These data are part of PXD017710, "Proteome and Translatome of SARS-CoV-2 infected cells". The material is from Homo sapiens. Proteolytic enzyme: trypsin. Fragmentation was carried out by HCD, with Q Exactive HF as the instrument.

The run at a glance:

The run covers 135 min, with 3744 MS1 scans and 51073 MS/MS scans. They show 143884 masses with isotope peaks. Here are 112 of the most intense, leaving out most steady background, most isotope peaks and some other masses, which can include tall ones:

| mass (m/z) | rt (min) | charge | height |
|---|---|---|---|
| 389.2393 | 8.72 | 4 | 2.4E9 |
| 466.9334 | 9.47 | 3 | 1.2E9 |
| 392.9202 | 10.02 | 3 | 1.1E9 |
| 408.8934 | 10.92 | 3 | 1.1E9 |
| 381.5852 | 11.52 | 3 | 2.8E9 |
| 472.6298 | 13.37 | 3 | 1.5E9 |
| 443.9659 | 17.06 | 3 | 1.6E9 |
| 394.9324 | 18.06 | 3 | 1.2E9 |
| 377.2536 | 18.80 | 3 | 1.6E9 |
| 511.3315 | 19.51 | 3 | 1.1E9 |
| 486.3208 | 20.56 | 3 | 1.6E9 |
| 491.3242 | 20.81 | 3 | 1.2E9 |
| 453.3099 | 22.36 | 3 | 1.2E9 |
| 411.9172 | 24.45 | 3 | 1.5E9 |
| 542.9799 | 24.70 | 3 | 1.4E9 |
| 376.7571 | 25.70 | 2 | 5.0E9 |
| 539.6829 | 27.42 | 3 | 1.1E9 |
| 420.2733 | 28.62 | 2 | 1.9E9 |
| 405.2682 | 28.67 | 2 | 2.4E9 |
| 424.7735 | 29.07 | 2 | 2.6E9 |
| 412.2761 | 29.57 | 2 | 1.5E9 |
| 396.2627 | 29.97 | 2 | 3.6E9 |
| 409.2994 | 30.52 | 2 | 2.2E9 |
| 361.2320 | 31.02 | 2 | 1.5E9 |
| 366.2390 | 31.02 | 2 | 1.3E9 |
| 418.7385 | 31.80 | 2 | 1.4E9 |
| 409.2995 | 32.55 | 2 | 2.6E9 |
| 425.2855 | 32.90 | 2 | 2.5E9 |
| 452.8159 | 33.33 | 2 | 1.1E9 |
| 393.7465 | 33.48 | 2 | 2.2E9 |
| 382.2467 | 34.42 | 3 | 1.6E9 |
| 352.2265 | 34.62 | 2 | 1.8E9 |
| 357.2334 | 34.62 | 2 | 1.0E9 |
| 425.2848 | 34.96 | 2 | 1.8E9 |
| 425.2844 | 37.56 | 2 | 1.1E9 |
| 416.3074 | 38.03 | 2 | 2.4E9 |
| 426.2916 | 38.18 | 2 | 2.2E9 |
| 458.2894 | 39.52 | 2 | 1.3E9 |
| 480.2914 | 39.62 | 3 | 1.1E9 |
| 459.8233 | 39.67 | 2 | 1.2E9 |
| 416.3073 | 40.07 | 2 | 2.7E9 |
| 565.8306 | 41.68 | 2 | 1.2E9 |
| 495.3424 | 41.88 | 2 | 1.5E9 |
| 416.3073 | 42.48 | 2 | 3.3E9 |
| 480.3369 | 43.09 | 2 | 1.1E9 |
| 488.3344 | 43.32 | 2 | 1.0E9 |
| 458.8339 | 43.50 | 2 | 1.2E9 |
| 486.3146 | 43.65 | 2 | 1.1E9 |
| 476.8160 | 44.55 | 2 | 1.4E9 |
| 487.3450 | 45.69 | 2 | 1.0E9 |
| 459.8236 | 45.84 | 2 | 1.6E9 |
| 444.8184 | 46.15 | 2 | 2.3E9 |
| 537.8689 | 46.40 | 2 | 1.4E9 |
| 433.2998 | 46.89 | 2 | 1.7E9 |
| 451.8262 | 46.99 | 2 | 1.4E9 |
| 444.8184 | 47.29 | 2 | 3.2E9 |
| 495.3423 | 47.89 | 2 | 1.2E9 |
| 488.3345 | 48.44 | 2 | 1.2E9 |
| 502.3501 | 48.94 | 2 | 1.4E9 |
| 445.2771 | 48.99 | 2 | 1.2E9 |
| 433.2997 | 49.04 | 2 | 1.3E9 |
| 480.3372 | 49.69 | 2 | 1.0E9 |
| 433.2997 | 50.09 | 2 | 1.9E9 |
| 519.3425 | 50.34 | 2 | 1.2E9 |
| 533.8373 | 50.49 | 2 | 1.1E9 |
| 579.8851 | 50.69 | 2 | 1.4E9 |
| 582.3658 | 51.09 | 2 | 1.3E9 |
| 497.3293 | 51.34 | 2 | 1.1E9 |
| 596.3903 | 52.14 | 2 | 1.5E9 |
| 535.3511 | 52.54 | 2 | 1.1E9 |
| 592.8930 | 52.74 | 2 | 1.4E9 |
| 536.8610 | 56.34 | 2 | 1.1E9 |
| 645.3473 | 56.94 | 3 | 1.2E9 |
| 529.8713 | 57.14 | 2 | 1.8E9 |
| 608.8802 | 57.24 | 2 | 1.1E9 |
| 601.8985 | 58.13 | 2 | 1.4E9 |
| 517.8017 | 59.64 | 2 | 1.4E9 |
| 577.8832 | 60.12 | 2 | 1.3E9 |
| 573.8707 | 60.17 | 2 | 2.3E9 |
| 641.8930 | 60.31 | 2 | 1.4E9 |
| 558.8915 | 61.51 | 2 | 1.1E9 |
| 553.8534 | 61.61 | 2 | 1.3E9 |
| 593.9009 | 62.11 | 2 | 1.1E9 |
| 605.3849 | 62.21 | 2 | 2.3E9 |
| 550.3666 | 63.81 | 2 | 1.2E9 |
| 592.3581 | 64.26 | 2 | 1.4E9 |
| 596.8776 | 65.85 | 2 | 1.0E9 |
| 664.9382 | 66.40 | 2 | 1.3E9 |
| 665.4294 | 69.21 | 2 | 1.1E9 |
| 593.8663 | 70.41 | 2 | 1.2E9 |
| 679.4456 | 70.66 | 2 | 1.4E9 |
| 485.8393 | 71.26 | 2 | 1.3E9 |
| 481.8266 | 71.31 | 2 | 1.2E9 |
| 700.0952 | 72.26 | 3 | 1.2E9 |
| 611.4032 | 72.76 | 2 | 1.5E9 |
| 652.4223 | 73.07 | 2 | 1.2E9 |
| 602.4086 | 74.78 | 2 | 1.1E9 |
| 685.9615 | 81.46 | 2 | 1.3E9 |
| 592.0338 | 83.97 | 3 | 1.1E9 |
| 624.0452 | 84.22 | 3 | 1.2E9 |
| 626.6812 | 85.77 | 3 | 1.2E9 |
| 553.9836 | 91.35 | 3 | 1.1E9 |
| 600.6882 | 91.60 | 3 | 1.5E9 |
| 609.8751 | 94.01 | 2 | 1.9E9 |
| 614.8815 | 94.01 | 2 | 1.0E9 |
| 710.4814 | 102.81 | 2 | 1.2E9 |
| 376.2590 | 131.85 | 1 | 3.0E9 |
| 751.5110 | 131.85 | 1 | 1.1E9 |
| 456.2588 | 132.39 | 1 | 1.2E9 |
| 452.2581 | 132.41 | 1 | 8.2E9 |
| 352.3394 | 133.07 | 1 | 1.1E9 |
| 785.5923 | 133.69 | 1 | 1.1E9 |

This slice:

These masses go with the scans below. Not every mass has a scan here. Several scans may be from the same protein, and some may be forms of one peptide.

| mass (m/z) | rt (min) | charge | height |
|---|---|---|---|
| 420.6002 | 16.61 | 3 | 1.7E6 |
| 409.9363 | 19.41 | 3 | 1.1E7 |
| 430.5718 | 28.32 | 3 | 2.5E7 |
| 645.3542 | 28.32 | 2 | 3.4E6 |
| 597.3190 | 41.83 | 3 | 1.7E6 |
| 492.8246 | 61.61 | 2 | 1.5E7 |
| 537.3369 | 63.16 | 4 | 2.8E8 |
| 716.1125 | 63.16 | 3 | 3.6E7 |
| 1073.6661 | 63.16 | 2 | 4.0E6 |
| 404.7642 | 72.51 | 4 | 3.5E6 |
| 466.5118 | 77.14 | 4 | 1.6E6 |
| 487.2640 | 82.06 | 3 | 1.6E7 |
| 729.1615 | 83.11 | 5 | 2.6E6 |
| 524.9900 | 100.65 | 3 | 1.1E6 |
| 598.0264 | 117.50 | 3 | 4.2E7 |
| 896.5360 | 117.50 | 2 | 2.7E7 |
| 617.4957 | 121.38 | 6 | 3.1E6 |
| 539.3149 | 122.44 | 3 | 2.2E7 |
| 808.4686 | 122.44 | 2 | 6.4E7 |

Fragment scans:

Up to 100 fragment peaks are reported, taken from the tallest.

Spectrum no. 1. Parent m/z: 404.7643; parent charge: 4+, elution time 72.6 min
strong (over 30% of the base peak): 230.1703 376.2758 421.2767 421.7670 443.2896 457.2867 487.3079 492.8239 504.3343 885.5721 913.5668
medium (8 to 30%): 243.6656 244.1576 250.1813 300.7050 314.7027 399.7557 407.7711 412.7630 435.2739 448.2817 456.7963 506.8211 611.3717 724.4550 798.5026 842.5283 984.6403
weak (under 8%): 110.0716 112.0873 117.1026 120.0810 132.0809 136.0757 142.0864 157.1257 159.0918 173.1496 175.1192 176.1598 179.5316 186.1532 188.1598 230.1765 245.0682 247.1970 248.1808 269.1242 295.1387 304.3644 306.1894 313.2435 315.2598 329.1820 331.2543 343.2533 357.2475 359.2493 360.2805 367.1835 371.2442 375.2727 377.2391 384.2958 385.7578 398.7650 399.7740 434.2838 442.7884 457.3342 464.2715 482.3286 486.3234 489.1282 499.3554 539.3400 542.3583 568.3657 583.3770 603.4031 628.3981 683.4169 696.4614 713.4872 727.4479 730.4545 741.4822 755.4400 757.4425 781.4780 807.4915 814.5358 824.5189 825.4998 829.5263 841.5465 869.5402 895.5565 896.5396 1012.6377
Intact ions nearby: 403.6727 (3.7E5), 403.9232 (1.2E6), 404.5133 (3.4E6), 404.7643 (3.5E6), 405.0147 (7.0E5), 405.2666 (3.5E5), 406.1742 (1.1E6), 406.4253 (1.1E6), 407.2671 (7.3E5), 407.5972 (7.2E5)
Fragment matches:
376.2758	y1
504.3343	y2
603.4031	y3
343.2533	b1
499.3554	b2
250.1813	b2++
628.3981	b3
314.7027	b3++
741.4822	b4
371.2442	b4++
842.5283	b5
421.7670	b5++
913.5668	b6
457.2867	b6++
1012.6377	b7
506.8211	b7++
359.2493	y1-NH3
486.3234	y2-H2O
487.3079	y2-NH3
244.1576	y2-NH3++
482.3286	b2-NH3
611.3717	b3-NH3
306.1894	b3-NH3++
724.4550	b4-NH3
824.5189	b5-H2O
825.4998	b5-NH3
412.7630	b5-H2O++
895.5565	b6-H2O
896.5396	b6-NH3
448.2817	b6-H2O++
315.2598	a1
713.4872	a4
814.5358	a5
885.5721	a6
984.6403	a7
112.0873	imm R-NH3
230.1703	intact tag
Proposed sequence: (+229.16)-IRELTAVVQK(+229.16) selected as M+1 - very strong, 99%
From: Small ribosomal subunit protein uS3 (RPS3, P23396)

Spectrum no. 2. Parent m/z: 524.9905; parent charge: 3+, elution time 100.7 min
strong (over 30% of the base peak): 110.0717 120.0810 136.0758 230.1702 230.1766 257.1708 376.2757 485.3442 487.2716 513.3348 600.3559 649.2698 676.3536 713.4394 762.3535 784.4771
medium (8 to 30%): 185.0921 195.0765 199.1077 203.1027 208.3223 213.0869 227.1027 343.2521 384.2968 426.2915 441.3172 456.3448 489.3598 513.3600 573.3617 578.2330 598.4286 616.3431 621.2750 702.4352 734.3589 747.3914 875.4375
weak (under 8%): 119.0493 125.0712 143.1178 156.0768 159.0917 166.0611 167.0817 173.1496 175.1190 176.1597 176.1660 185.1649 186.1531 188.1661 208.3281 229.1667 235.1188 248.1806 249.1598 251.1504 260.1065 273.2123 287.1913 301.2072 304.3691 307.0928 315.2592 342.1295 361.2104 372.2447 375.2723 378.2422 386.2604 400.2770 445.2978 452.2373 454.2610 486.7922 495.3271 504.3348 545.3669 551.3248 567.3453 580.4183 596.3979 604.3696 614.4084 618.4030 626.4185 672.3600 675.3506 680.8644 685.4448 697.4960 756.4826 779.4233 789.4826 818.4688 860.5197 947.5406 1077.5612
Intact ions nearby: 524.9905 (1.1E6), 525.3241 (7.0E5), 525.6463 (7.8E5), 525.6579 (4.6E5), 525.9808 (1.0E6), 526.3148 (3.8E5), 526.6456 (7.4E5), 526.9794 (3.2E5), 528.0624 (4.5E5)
Fragment matches:
376.2757	y1
513.3348	y2
257.1708	y2++
626.4185	y3
789.4826	y4
860.5197	y5
301.2072	b1
372.2447	b2
487.2716	b3
600.3559	b4
713.4394	b5
784.4771	b6
947.5406	b7
495.3271	y2-H2O
273.2123	a1
685.4448	a5
756.4826	a6
110.0717	imm H
136.0758	imm Y
230.1702	intact tag
Proposed sequence: (+229.16)-AADLLAYIHK(+229.16) - very strong, 99%
From: Transient receptor potential cation channel subfamily M member 7 (TRPM7, Q96QT4)

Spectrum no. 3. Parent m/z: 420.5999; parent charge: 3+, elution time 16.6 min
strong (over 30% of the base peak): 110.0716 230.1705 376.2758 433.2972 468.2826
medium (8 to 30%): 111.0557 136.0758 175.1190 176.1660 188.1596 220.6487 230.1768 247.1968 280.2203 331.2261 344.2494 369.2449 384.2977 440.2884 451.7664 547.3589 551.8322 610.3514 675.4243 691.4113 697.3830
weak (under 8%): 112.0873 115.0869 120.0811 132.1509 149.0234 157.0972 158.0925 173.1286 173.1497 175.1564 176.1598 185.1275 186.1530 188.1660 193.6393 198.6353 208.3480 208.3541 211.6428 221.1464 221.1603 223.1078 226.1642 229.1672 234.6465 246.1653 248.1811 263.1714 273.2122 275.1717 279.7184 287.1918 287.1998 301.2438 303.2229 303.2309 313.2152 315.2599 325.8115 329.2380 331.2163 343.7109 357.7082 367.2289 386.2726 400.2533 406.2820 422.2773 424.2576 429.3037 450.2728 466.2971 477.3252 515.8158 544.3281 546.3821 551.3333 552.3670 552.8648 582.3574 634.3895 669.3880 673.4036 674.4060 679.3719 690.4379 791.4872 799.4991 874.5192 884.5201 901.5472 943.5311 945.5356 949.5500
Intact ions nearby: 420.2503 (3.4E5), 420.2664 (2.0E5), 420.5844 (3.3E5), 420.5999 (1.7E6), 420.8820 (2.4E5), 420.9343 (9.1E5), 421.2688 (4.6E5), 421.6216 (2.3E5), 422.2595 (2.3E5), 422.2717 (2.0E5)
Fragment matches:
376.2758	y1
433.2972	y2
546.3821	y3
690.4379	y5
874.5192	y7
386.2726	b1
193.6393	b1++
357.7082	b5++
884.5201	b7
673.4036	y5-NH3
466.2971	b2-NH3
610.3514	b4-NH3
697.3830	b5-NH3
112.0873	imm R-NH3
230.1705	intact tag
Proposed sequence: (+229.16)-RPSGSLGK(+229.16) - very strong, 98%
From: G-protein coupled receptor family C group 5 member B (GPRC5B, Q9NZH0)

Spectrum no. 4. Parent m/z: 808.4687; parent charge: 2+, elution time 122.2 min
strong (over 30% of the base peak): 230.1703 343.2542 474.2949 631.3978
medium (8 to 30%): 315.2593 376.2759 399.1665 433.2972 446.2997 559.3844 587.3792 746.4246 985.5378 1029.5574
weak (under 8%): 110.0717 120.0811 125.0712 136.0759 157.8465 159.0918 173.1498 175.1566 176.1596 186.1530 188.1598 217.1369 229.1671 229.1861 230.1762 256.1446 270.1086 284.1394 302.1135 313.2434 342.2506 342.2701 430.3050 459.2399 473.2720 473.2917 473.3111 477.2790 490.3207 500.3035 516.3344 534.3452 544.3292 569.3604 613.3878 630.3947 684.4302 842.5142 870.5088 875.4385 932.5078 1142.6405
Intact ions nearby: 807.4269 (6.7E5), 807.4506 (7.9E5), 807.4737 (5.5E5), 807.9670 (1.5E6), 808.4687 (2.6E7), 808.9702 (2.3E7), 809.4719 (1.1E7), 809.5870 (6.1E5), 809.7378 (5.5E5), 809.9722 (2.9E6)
Fragment matches:
376.2759	y1
433.2972	y2
534.3452	y3
631.3978	y4
746.4246	y5
932.5078	y6
1029.5574	y7
1142.6405	y8
343.2542	b1
474.2949	b2
587.3792	b3
684.4302	b4
870.5088	b5
985.5378	b6
516.3344	y3-H2O
613.3878	y4-H2O
315.2593	a1
446.2997	a2
559.3844	a3
842.5142	a5
256.1446	internal-PW-CO
284.1394	internal-PW
302.1135	internal-WD
399.1665	internal-PWD
159.0918	imm W
230.1703	intact tag
Proposed sequence: (+229.16)-IMLPWDPTGK(+229.16) - very strong, 99%
From: Small ribosomal subunit protein uS3 (RPS3, P23396)

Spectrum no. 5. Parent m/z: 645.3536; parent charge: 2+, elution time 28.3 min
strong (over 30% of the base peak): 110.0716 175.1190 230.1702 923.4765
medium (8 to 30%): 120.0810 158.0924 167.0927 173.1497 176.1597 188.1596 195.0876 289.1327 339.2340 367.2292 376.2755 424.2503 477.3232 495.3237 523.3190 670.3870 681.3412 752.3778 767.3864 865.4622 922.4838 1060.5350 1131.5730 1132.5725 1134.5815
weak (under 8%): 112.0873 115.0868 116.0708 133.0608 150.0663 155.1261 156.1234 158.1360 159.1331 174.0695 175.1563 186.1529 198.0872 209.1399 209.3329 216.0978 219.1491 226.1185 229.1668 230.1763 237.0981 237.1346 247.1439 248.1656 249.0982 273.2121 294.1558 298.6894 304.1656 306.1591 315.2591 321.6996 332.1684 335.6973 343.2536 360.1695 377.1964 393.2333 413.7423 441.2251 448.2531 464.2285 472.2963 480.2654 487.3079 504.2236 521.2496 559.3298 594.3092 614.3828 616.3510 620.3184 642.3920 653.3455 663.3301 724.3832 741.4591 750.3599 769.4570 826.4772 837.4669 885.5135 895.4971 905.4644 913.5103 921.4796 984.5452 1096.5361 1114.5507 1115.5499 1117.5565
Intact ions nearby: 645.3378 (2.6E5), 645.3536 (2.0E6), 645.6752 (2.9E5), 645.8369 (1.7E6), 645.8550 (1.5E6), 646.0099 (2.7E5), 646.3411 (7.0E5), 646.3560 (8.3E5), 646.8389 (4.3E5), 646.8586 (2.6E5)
Fragment matches:
175.1190	y1
306.1591	y2
377.1964	y3
464.2285	y4
521.2496	y5
620.3184	y6
767.3864	y7
923.4765	y9
367.2292	b1
424.2503	b2
523.3190	b3
670.3870	b4
769.4570	b5
826.4772	b6
413.7423	b6++
913.5103	b7
984.5452	b8
158.0924	y1-NH3
289.1327	y2-NH3
360.1695	y3-NH3
504.2236	y5-NH3
750.3599	y7-NH3
905.4644	y9-H2O
895.4971	b7-H2O
448.2531	b7-H2O++
339.2340	a1
495.3237	a3
642.3920	a4
741.4591	a5
885.5135	a7
198.0872	internal-GSA-H2O
216.0978	internal-GSA
219.1491	internal-VF-CO
247.1439	internal-VF
304.1656	internal-GVF
110.0716	imm H
112.0873	imm R-NH3
120.0810	imm F
230.1702	intact tag
Proposed sequence: (+229.16)-HGVFVGSAMR - very strong, 99%
From: Phosphoenolpyruvate carboxykinase [GTP], mitochondrial (PCK2, Q16822)

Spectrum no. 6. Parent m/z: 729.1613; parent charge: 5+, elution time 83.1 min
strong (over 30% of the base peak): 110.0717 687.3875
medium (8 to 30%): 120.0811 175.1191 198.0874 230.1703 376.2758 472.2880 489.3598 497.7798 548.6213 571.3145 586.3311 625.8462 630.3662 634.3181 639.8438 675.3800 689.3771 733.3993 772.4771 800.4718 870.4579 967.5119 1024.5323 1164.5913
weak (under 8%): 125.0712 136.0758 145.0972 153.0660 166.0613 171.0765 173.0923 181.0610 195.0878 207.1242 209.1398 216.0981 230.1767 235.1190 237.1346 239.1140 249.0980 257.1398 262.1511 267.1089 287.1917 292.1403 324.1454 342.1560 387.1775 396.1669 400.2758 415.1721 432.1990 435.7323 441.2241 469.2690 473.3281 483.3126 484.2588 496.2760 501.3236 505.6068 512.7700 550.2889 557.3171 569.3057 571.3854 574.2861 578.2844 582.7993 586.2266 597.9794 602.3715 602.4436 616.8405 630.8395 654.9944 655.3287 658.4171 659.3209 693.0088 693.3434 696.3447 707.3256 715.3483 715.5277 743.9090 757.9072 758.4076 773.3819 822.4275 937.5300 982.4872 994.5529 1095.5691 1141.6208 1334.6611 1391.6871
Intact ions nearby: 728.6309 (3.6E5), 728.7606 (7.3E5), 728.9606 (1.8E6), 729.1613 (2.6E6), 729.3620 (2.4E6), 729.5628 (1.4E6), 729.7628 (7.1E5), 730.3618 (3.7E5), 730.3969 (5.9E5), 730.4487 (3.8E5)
Fragment matches: nothing assigned
Proposed sequence: none found

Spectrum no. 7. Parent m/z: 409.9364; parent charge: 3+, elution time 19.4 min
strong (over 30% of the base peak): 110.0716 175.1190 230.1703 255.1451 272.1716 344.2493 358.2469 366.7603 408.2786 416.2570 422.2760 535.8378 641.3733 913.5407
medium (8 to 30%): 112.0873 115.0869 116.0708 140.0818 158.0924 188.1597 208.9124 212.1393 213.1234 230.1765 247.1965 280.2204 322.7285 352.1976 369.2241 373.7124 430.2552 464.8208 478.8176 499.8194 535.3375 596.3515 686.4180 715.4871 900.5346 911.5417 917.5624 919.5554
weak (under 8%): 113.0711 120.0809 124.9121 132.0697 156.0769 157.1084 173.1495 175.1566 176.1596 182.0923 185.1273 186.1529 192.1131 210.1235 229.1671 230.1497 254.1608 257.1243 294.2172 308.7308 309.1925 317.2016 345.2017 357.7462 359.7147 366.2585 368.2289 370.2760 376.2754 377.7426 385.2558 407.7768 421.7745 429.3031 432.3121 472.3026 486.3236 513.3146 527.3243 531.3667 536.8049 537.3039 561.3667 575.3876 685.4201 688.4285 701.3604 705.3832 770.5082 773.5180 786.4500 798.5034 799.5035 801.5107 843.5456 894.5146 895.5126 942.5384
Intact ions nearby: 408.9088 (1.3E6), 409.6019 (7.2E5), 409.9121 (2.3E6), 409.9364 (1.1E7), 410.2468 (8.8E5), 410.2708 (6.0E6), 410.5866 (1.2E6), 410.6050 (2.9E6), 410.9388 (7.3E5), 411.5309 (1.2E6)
Fragment matches:
175.1190	y1
272.1716	y2
385.2558	y3
513.3146	y4
641.3733	y6
294.2172	b1++
322.7285	b2++
715.4871	b3
358.2469	b3++
843.5456	b4
422.2760	b4++
478.8176	b5++
157.1084	y1-H2O
158.0924	y1-NH3
254.1608	y2-H2O
255.1451	y2-NH3
368.2289	y3-NH3
257.1243	internal-GAQ
112.0873	imm R-NH3
230.1703	intact tag
Proposed sequence: (+229.16)-K(+229.16)GAQLPR - very strong, 99%
From: Phosphoenolpyruvate carboxykinase [GTP], mitochondrial (PCK2, Q16822)

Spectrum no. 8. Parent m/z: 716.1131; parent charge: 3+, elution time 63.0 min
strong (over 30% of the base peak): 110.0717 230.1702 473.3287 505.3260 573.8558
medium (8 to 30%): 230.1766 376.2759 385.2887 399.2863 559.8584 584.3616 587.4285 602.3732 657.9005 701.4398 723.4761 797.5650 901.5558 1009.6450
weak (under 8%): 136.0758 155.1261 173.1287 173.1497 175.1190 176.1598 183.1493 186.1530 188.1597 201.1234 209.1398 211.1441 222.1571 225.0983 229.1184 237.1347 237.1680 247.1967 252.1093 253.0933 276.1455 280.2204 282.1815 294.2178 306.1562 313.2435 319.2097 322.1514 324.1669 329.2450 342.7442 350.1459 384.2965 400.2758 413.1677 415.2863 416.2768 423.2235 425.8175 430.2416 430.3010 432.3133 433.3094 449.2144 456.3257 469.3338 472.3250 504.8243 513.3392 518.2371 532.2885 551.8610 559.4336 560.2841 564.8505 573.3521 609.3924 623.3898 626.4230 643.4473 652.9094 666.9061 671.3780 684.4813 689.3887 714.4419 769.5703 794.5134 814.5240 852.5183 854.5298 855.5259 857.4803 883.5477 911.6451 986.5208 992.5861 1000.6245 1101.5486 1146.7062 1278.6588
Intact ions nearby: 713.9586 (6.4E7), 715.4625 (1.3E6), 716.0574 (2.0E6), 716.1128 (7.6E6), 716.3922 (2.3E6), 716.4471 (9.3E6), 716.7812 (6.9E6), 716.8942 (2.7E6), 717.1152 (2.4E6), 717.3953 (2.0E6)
Fragment matches:
376.2759	y1
473.3287	y2
237.1680	y2++
602.3732	y3
701.4398	y4
814.5240	y5
901.5558	y6
1000.6245	y7
587.4285	b1
294.2178	b1++
684.4813	b2
342.7442	b2++
797.5650	b3
399.2863	b3++
1009.6450	b5
505.3260	b5++
1146.7062	b6
573.8558	b6++
623.3898	b7++
666.9061	b8++
584.3616	y3-H2O
883.5477	y6-H2O
564.8505	b6-H2O++
657.9005	b8-H2O++
714.4419	b9-H2O++
559.4336	a1
769.5703	a3
173.1287	internal-SI-CO
183.1493	internal-PL-CO
201.1234	internal-SI
209.1398	internal-HV-CO
211.1441	internal-PL
225.0983	internal-DH-CO
229.1184	internal-VE
237.1347	internal-HV
253.0933	internal-DH
306.1562	internal-HVS-H2O
324.1669	internal-HVS
350.1459	internal-PDH
423.2235	internal-PLPD
449.2144	internal-PDHV
560.2841	internal-PLPDH
110.0717	imm H
230.1702	intact tag
Proposed sequence: (+229.16)-K(+229.16)PLPDHVSIVEPK(+229.16) - very strong, 99%
From: Small ribosomal subunit protein uS3 (RPS3, P23396)

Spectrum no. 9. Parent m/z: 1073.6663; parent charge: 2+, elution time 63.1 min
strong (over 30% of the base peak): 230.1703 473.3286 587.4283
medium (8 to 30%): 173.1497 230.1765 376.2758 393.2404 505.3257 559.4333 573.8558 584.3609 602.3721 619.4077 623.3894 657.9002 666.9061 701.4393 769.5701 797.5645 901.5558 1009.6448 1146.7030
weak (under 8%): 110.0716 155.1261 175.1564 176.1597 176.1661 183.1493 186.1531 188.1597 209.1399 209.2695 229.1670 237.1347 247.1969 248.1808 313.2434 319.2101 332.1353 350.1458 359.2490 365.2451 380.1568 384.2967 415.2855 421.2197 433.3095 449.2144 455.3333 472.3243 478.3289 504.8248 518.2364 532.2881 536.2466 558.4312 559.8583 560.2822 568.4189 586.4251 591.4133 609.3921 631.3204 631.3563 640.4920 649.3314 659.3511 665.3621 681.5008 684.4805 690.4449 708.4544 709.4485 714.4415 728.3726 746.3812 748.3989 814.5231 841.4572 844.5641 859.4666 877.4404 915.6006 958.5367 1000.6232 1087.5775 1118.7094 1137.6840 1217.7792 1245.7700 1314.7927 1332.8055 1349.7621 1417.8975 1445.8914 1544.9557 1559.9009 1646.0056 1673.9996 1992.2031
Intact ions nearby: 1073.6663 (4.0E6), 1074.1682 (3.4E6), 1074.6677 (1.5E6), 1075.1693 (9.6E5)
Same neutral mass as scan 8, in a different charge state and at about the same time. Recurring here: scan 8's b8++, y1, y2, y3, y4, y5, y6 and y7.
Fragment matches:
376.2758	y1
473.3286	y2
602.3721	y3
701.4393	y4
814.5231	y5
901.5558	y6
1000.6232	y7
1137.6840	y8
1349.7621	y10
1559.9009	y12
587.4283	b1
684.4805	b2
797.5645	b3
1009.6448	b5
1146.7030	b6
573.8558	b6++
1245.7700	b7
623.3894	b7++
1332.8055	b8
666.9061	b8++
1445.8914	b9
1544.9557	b10
1673.9996	b11
359.2490	y1-NH3
584.3609	y3-H2O
1314.7927	b8-H2O
657.9002	b8-H2O++
714.4415	b9-H2O++
559.4333	a1
769.5701	a3
1118.7094	a6
1217.7792	a7
1417.8975	a9
1646.0056	a11
209.1399	internal-HV-CO
237.1347	internal-HV
350.1458	internal-PDH
449.2144	internal-PDHV
536.2466	internal-PDHVS
560.2822	internal-PLPDH
649.3314	internal-PDHVSI
659.3511	internal-PLPDHV
110.0716	imm H
230.1703	intact tag
Proposed sequence: (+229.16)-K(+229.16)PLPDHVSIVEPK(+229.16) - very strong, 99%
From: Small ribosomal subunit protein uS3 (RPS3, P23396)

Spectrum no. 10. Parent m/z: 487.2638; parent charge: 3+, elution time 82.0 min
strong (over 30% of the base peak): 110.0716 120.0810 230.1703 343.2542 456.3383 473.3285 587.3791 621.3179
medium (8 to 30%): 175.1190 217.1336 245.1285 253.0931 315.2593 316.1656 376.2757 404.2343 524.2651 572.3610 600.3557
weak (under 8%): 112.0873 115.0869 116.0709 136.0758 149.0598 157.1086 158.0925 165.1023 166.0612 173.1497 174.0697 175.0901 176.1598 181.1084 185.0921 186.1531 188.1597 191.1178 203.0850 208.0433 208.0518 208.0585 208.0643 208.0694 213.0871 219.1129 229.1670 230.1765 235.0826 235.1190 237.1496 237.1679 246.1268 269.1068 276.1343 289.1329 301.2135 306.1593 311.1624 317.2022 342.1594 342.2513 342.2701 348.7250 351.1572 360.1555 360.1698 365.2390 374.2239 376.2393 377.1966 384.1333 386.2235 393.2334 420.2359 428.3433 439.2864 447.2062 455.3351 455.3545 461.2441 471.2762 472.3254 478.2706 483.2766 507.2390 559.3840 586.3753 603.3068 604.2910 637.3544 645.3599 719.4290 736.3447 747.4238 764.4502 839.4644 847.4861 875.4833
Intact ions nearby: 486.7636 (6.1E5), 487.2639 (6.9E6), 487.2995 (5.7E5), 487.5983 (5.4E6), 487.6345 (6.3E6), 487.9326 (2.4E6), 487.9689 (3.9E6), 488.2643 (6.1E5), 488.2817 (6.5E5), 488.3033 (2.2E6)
Fragment matches:
175.1190	y1
306.1593	y2
377.1966	y3
524.2651	y4
621.3179	y5
311.1624	y5++
736.3447	y6
343.2542	b1
456.3383	b2
587.3791	b3
839.4644	b5
420.2359	b5++
157.1086	y1-H2O
158.0925	y1-NH3
289.1329	y2-NH3
360.1698	y3-NH3
507.2390	y4-NH3
604.2910	y5-NH3
315.2593	a1
428.3433	a2
559.3840	a3
175.0901	internal-AM-CO
185.0921	internal-DP-CO
191.1178	internal-FA-CO
203.0850	internal-AM
213.0871	internal-DP
217.1336	internal-PF-CO
219.1129	internal-FA
245.1285	internal-PF
253.0931	internal-HD
269.1068	internal-MH
316.1656	internal-PFA
360.1555	internal-DPF
384.1333	internal-MHD
447.2062	internal-PFAM
110.0716	imm H
112.0873	imm R-NH3
120.0810	imm F
230.1703	intact tag
Proposed sequence: (+229.16)-IIMHDPFAMR - very strong, 99%
From: Phosphoenolpyruvate carboxykinase [GTP], mitochondrial (PCK2, Q16822) (or a close relative)

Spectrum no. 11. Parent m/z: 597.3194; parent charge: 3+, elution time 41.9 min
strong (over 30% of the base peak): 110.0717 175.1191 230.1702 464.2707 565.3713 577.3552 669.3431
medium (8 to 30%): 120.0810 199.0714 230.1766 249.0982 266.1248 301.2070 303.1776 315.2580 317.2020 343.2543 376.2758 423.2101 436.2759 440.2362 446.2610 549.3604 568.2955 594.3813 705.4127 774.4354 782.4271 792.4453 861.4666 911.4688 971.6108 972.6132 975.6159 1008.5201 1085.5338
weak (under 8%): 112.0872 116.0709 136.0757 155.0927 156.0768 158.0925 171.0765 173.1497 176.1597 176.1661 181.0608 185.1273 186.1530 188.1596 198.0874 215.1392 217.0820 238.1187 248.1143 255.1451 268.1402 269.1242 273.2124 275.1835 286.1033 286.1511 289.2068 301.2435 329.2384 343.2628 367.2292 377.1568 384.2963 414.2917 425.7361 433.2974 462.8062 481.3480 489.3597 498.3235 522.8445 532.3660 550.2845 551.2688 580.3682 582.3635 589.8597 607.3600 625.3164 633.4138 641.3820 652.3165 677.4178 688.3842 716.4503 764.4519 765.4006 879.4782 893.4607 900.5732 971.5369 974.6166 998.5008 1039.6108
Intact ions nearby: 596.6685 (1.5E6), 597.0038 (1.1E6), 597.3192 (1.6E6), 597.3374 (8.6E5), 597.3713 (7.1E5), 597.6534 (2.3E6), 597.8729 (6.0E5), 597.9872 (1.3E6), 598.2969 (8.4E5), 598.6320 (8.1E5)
Fragment matches:
175.1191	y1
303.1776	y2
440.2362	y3
568.2955	y4
669.3431	y5
782.4271	y6
911.4688	y7
998.5008	y8
1085.5338	y9
317.2020	b1
464.2707	b2
577.3552	b3
705.4127	b4
792.4453	b5
879.4782	b6
1008.5201	b7
158.0925	y1-NH3
286.1511	y2-NH3
423.2101	y3-NH3
550.2845	y4-H2O
551.2688	y4-NH3
652.3165	y5-NH3
765.4006	y6-NH3
893.4607	y7-H2O
446.2610	b2-H2O
688.3842	b4-NH3
774.4354	b5-H2O
861.4666	b6-H2O
289.2068	a1
436.2759	a2
549.3604	a3
677.4178	a4
764.4519	a5
199.0714	internal-SE-H2O
215.1392	internal-LT
217.0820	internal-SE
266.1248	internal-QH
110.0717	imm H
112.0872	imm R-NH3
120.0810	imm F
230.1702	intact tag
Proposed sequence: (+229.16)-SFIQSSELTQHQR - very strong, 99%
From: Zinc finger protein 629 (ZNF629, Q9UEG4)

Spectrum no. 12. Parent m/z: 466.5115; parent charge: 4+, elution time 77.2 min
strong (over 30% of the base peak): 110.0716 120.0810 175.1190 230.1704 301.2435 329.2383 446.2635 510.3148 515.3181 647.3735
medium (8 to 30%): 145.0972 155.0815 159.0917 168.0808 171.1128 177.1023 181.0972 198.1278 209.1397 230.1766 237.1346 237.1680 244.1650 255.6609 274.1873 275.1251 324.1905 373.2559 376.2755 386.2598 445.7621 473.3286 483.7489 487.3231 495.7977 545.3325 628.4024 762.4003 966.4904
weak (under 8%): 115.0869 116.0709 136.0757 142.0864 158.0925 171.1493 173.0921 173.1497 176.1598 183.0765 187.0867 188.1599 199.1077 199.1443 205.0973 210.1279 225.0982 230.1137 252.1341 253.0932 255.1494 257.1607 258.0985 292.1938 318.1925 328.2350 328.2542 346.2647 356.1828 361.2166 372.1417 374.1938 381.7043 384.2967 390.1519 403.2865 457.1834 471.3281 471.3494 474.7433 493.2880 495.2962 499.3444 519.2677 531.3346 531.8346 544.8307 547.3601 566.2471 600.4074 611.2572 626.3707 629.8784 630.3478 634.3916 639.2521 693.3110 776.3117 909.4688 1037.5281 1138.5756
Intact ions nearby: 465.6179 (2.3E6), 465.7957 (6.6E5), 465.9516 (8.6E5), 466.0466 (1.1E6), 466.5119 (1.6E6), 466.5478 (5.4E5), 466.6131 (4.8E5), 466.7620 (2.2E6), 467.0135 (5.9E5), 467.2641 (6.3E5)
Fragment matches:
175.1190	y1
274.1873	y2
373.2559	y3
510.3148	y4
255.6609	y4++
647.3735	y5
324.1905	y5++
762.4003	y6
381.7043	y6++
909.4688	y7
966.4904	y8
483.7489	y8++
1037.5281	y9
519.2677	y9++
1138.5756	y10
329.2383	b1
515.3181	b2
628.4024	b3
158.0925	y1-NH3
257.1607	y2-NH3
493.2880	y4-NH3
630.3478	y5-NH3
474.7433	y8-H2O++
301.2435	a1
487.3231	a2
600.4074	a3
145.0972	internal-TA-CO
155.0815	internal-TA-H2O
171.1128	internal-PT-CO
171.1493	internal-VV-CO
173.0921	internal-TA
177.1023	internal-GF-CO
181.0972	internal-PT-H2O
199.1077	internal-PT
199.1443	internal-VV
205.0973	internal-GF
209.1397	internal-HV-CO
225.0982	internal-DH-CO
230.1137	internal-TAG
237.1346	internal-HV
253.0932	internal-DH
275.1251	internal-HH
374.1938	internal-HHV
390.1519	internal-DHH
457.1834	internal-GFDH
110.0716	imm H
120.0810	imm F
159.0917	imm W
230.1704	intact tag
Proposed sequence: (+229.16)-VWLPTAGFDHHVVR - very strong, 99%
From: Phosphatidylinositol 4-kinase beta (PI4KB, Q9UBF8)

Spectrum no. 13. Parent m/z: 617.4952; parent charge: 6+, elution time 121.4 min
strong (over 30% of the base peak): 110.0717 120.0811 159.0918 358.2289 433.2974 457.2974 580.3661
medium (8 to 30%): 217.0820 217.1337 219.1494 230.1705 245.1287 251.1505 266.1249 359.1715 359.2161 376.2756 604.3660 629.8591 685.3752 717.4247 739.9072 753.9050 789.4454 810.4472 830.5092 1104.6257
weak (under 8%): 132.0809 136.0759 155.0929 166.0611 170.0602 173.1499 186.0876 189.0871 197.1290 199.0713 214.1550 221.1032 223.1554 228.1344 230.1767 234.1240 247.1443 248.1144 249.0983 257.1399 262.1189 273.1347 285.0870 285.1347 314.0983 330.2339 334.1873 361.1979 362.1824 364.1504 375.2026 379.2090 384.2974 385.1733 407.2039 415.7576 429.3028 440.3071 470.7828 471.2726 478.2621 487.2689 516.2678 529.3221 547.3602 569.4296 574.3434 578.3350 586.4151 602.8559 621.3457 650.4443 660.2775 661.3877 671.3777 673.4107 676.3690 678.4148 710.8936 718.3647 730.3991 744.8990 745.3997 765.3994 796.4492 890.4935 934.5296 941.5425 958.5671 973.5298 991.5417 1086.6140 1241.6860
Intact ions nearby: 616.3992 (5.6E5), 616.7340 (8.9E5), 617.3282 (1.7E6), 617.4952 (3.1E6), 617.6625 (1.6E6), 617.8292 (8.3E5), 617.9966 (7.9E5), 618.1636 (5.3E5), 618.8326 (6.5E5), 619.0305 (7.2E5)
Fragment matches:
376.2756	y1
433.2974	y2
580.3661	y3
717.4247	y4
359.2161	y4++
830.5092	y5
415.7576	y5++
958.5671	y6
529.3221	y7++
602.8559	y8++
710.8936	y10++
358.2289	b1
457.2974	b2
604.3660	b3
661.3877	b4
789.4454	b5
890.4935	b6
991.5417	b7
1104.6257	b8
1241.6860	b9
621.3457	b9++
685.3752	b10++
753.9050	b11++
810.4472	b12++
941.5425	y6-NH3
471.2726	y6-NH3++
973.5298	b7-H2O
1086.6140	b8-H2O
676.3690	b10-H2O++
744.8990	b11-H2O++
330.2339	a1
429.3028	a2
186.0876	internal-GQ
189.0871	internal-SE-CO
199.0713	internal-SE-H2O
217.0820	internal-SE
217.1337	internal-PF-CO
219.1494	internal-VF-CO
223.1554	internal-IH-CO
228.1344	internal-VQ
234.1240	internal-FN-CO
245.1287	internal-PF
247.1443	internal-VF
251.1505	internal-IH
257.1399	internal-HF-CO
262.1189	internal-FN
266.1249	internal-HQ
285.1347	internal-HF
359.1715	internal-PFN
364.1504	internal-SEF
375.2026	internal-FVQ
379.2090	internal-IHQ
516.2678	internal-IHQH
660.2775	internal-PFNWD
110.0717	imm H
120.0811	imm F
159.0918	imm W
230.1705	intact tag
745.3997	b11-H2O++ M+1
Proposed sequence: (+229.16)-QVFGQTTIHQHIPFNWDSEFVQLHFGK(+229.16) selected as M+1 - very strong, 99%
From: Electrogenic aspartate/glutamate antiporter SLC25A13, mitochondrial (SLC25A13, Q9UJS0)

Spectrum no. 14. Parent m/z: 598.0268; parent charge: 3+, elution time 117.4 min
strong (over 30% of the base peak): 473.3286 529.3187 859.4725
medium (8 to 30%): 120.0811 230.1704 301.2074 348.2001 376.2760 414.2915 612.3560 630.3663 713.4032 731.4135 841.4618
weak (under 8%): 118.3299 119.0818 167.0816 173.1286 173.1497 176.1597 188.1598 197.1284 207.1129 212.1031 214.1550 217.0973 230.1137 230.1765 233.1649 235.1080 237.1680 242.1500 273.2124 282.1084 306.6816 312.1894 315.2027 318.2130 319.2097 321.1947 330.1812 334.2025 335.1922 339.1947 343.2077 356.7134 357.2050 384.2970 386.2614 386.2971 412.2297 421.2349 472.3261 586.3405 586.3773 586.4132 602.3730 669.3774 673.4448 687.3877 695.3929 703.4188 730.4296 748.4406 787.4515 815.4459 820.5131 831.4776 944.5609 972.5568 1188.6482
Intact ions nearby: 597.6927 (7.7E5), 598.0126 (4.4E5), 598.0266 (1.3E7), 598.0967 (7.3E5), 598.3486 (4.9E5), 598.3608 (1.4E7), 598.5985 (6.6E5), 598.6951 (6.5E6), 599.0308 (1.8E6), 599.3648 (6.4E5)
Fragment matches:
376.2760	y1
473.3286	y2
237.1680	y2++
586.4132	y3
673.4448	y4
820.5131	y5
301.2074	b1
414.2915	b2
529.3187	b3
630.3663	b4
731.4135	b5
859.4725	b6
972.5568	b7
612.3560	b4-H2O
713.4032	b5-H2O
841.4618	b6-H2O
1188.6482	b9-H2O
273.2124	a1
386.2971	a2
602.3730	a4
703.4188	a5
831.4776	a6
944.5609	a7
207.1129	internal-FS-CO
212.1031	internal-TQ-H2O
214.1550	internal-QL-CO
217.0973	internal-FS-H2O
230.1137	internal-TQ
235.1080	internal-FS
242.1500	internal-QL
120.0811	imm F
230.1704	intact tag
Proposed sequence: (+229.16)-AIDTTQLFSLPK(+229.16) - very strong, 99%
From: Phosphoenolpyruvate carboxykinase [GTP], mitochondrial (PCK2, Q16822)

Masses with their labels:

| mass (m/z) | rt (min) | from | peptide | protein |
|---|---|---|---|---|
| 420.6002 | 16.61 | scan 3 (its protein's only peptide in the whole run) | (+229.16)-RPSGSLGK(+229.16) | GPRC5B (rests on one peptide) |
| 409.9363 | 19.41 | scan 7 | (+229.16)-K(+229.16)GAQLPR | PCK2 |
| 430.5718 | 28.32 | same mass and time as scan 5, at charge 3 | (+229.16)-HGVFVGSAMR | PCK2 |
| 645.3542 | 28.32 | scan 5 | (+229.16)-HGVFVGSAMR | PCK2 |
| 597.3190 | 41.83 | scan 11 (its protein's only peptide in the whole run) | (+229.16)-SFIQSSELTQHQR | ZNF629 (rests on one peptide) |
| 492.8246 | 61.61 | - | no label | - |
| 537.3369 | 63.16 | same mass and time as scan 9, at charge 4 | (+229.16)-K(+229.16)PLPDHVSIVEPK(+229.16) | RPS3 |
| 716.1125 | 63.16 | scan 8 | (+229.16)-K(+229.16)PLPDHVSIVEPK(+229.16) | RPS3 |
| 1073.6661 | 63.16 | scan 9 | (+229.16)-K(+229.16)PLPDHVSIVEPK(+229.16) | RPS3 |
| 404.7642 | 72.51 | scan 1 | (+229.16)-IRELTAVVQK(+229.16) selected as M+1 | RPS3 |
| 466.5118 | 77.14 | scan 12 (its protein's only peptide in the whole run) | (+229.16)-VWLPTAGFDHHVVR | PI4KB (rests on one peptide) |
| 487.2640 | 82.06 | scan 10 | (+229.16)-IIMHDPFAMR | PCK2 (or a close relative) |
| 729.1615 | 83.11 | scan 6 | no label | - |
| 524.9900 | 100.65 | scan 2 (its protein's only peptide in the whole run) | (+229.16)-AADLLAYIHK(+229.16) | TRPM7 (rests on one peptide) |
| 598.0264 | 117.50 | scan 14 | (+229.16)-AIDTTQLFSLPK(+229.16) | PCK2 |
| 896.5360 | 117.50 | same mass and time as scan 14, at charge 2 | (+229.16)-AIDTTQLFSLPK(+229.16) | PCK2 |
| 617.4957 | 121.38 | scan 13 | (+229.16)-QVFGQTTIHQHIPFNWDSEFVQLHFGK(+229.16) selected as M+1 | SLC25A13 |
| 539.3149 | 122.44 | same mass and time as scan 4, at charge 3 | (+229.16)-IMLPWDPTGK(+229.16) | RPS3 |
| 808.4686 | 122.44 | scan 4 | (+229.16)-IMLPWDPTGK(+229.16) | RPS3 |

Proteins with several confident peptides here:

- Scans 1, 4, 8 and 9: 3 peptides of Small ribosomal subunit protein uS3 (RPS3, P23396). These scans cover residues 66-75, 188-197 and 202-214 of its 243 residues.
- Scans 5, 7, 10 and 14: 4 peptides of Phosphoenolpyruvate carboxykinase [GTP], mitochondrial (PCK2, Q16822). These scans cover residues 470-479, 492-501, 522-528 and 589-600 of its 640 residues. 1 of the peptides could also come from a close relative.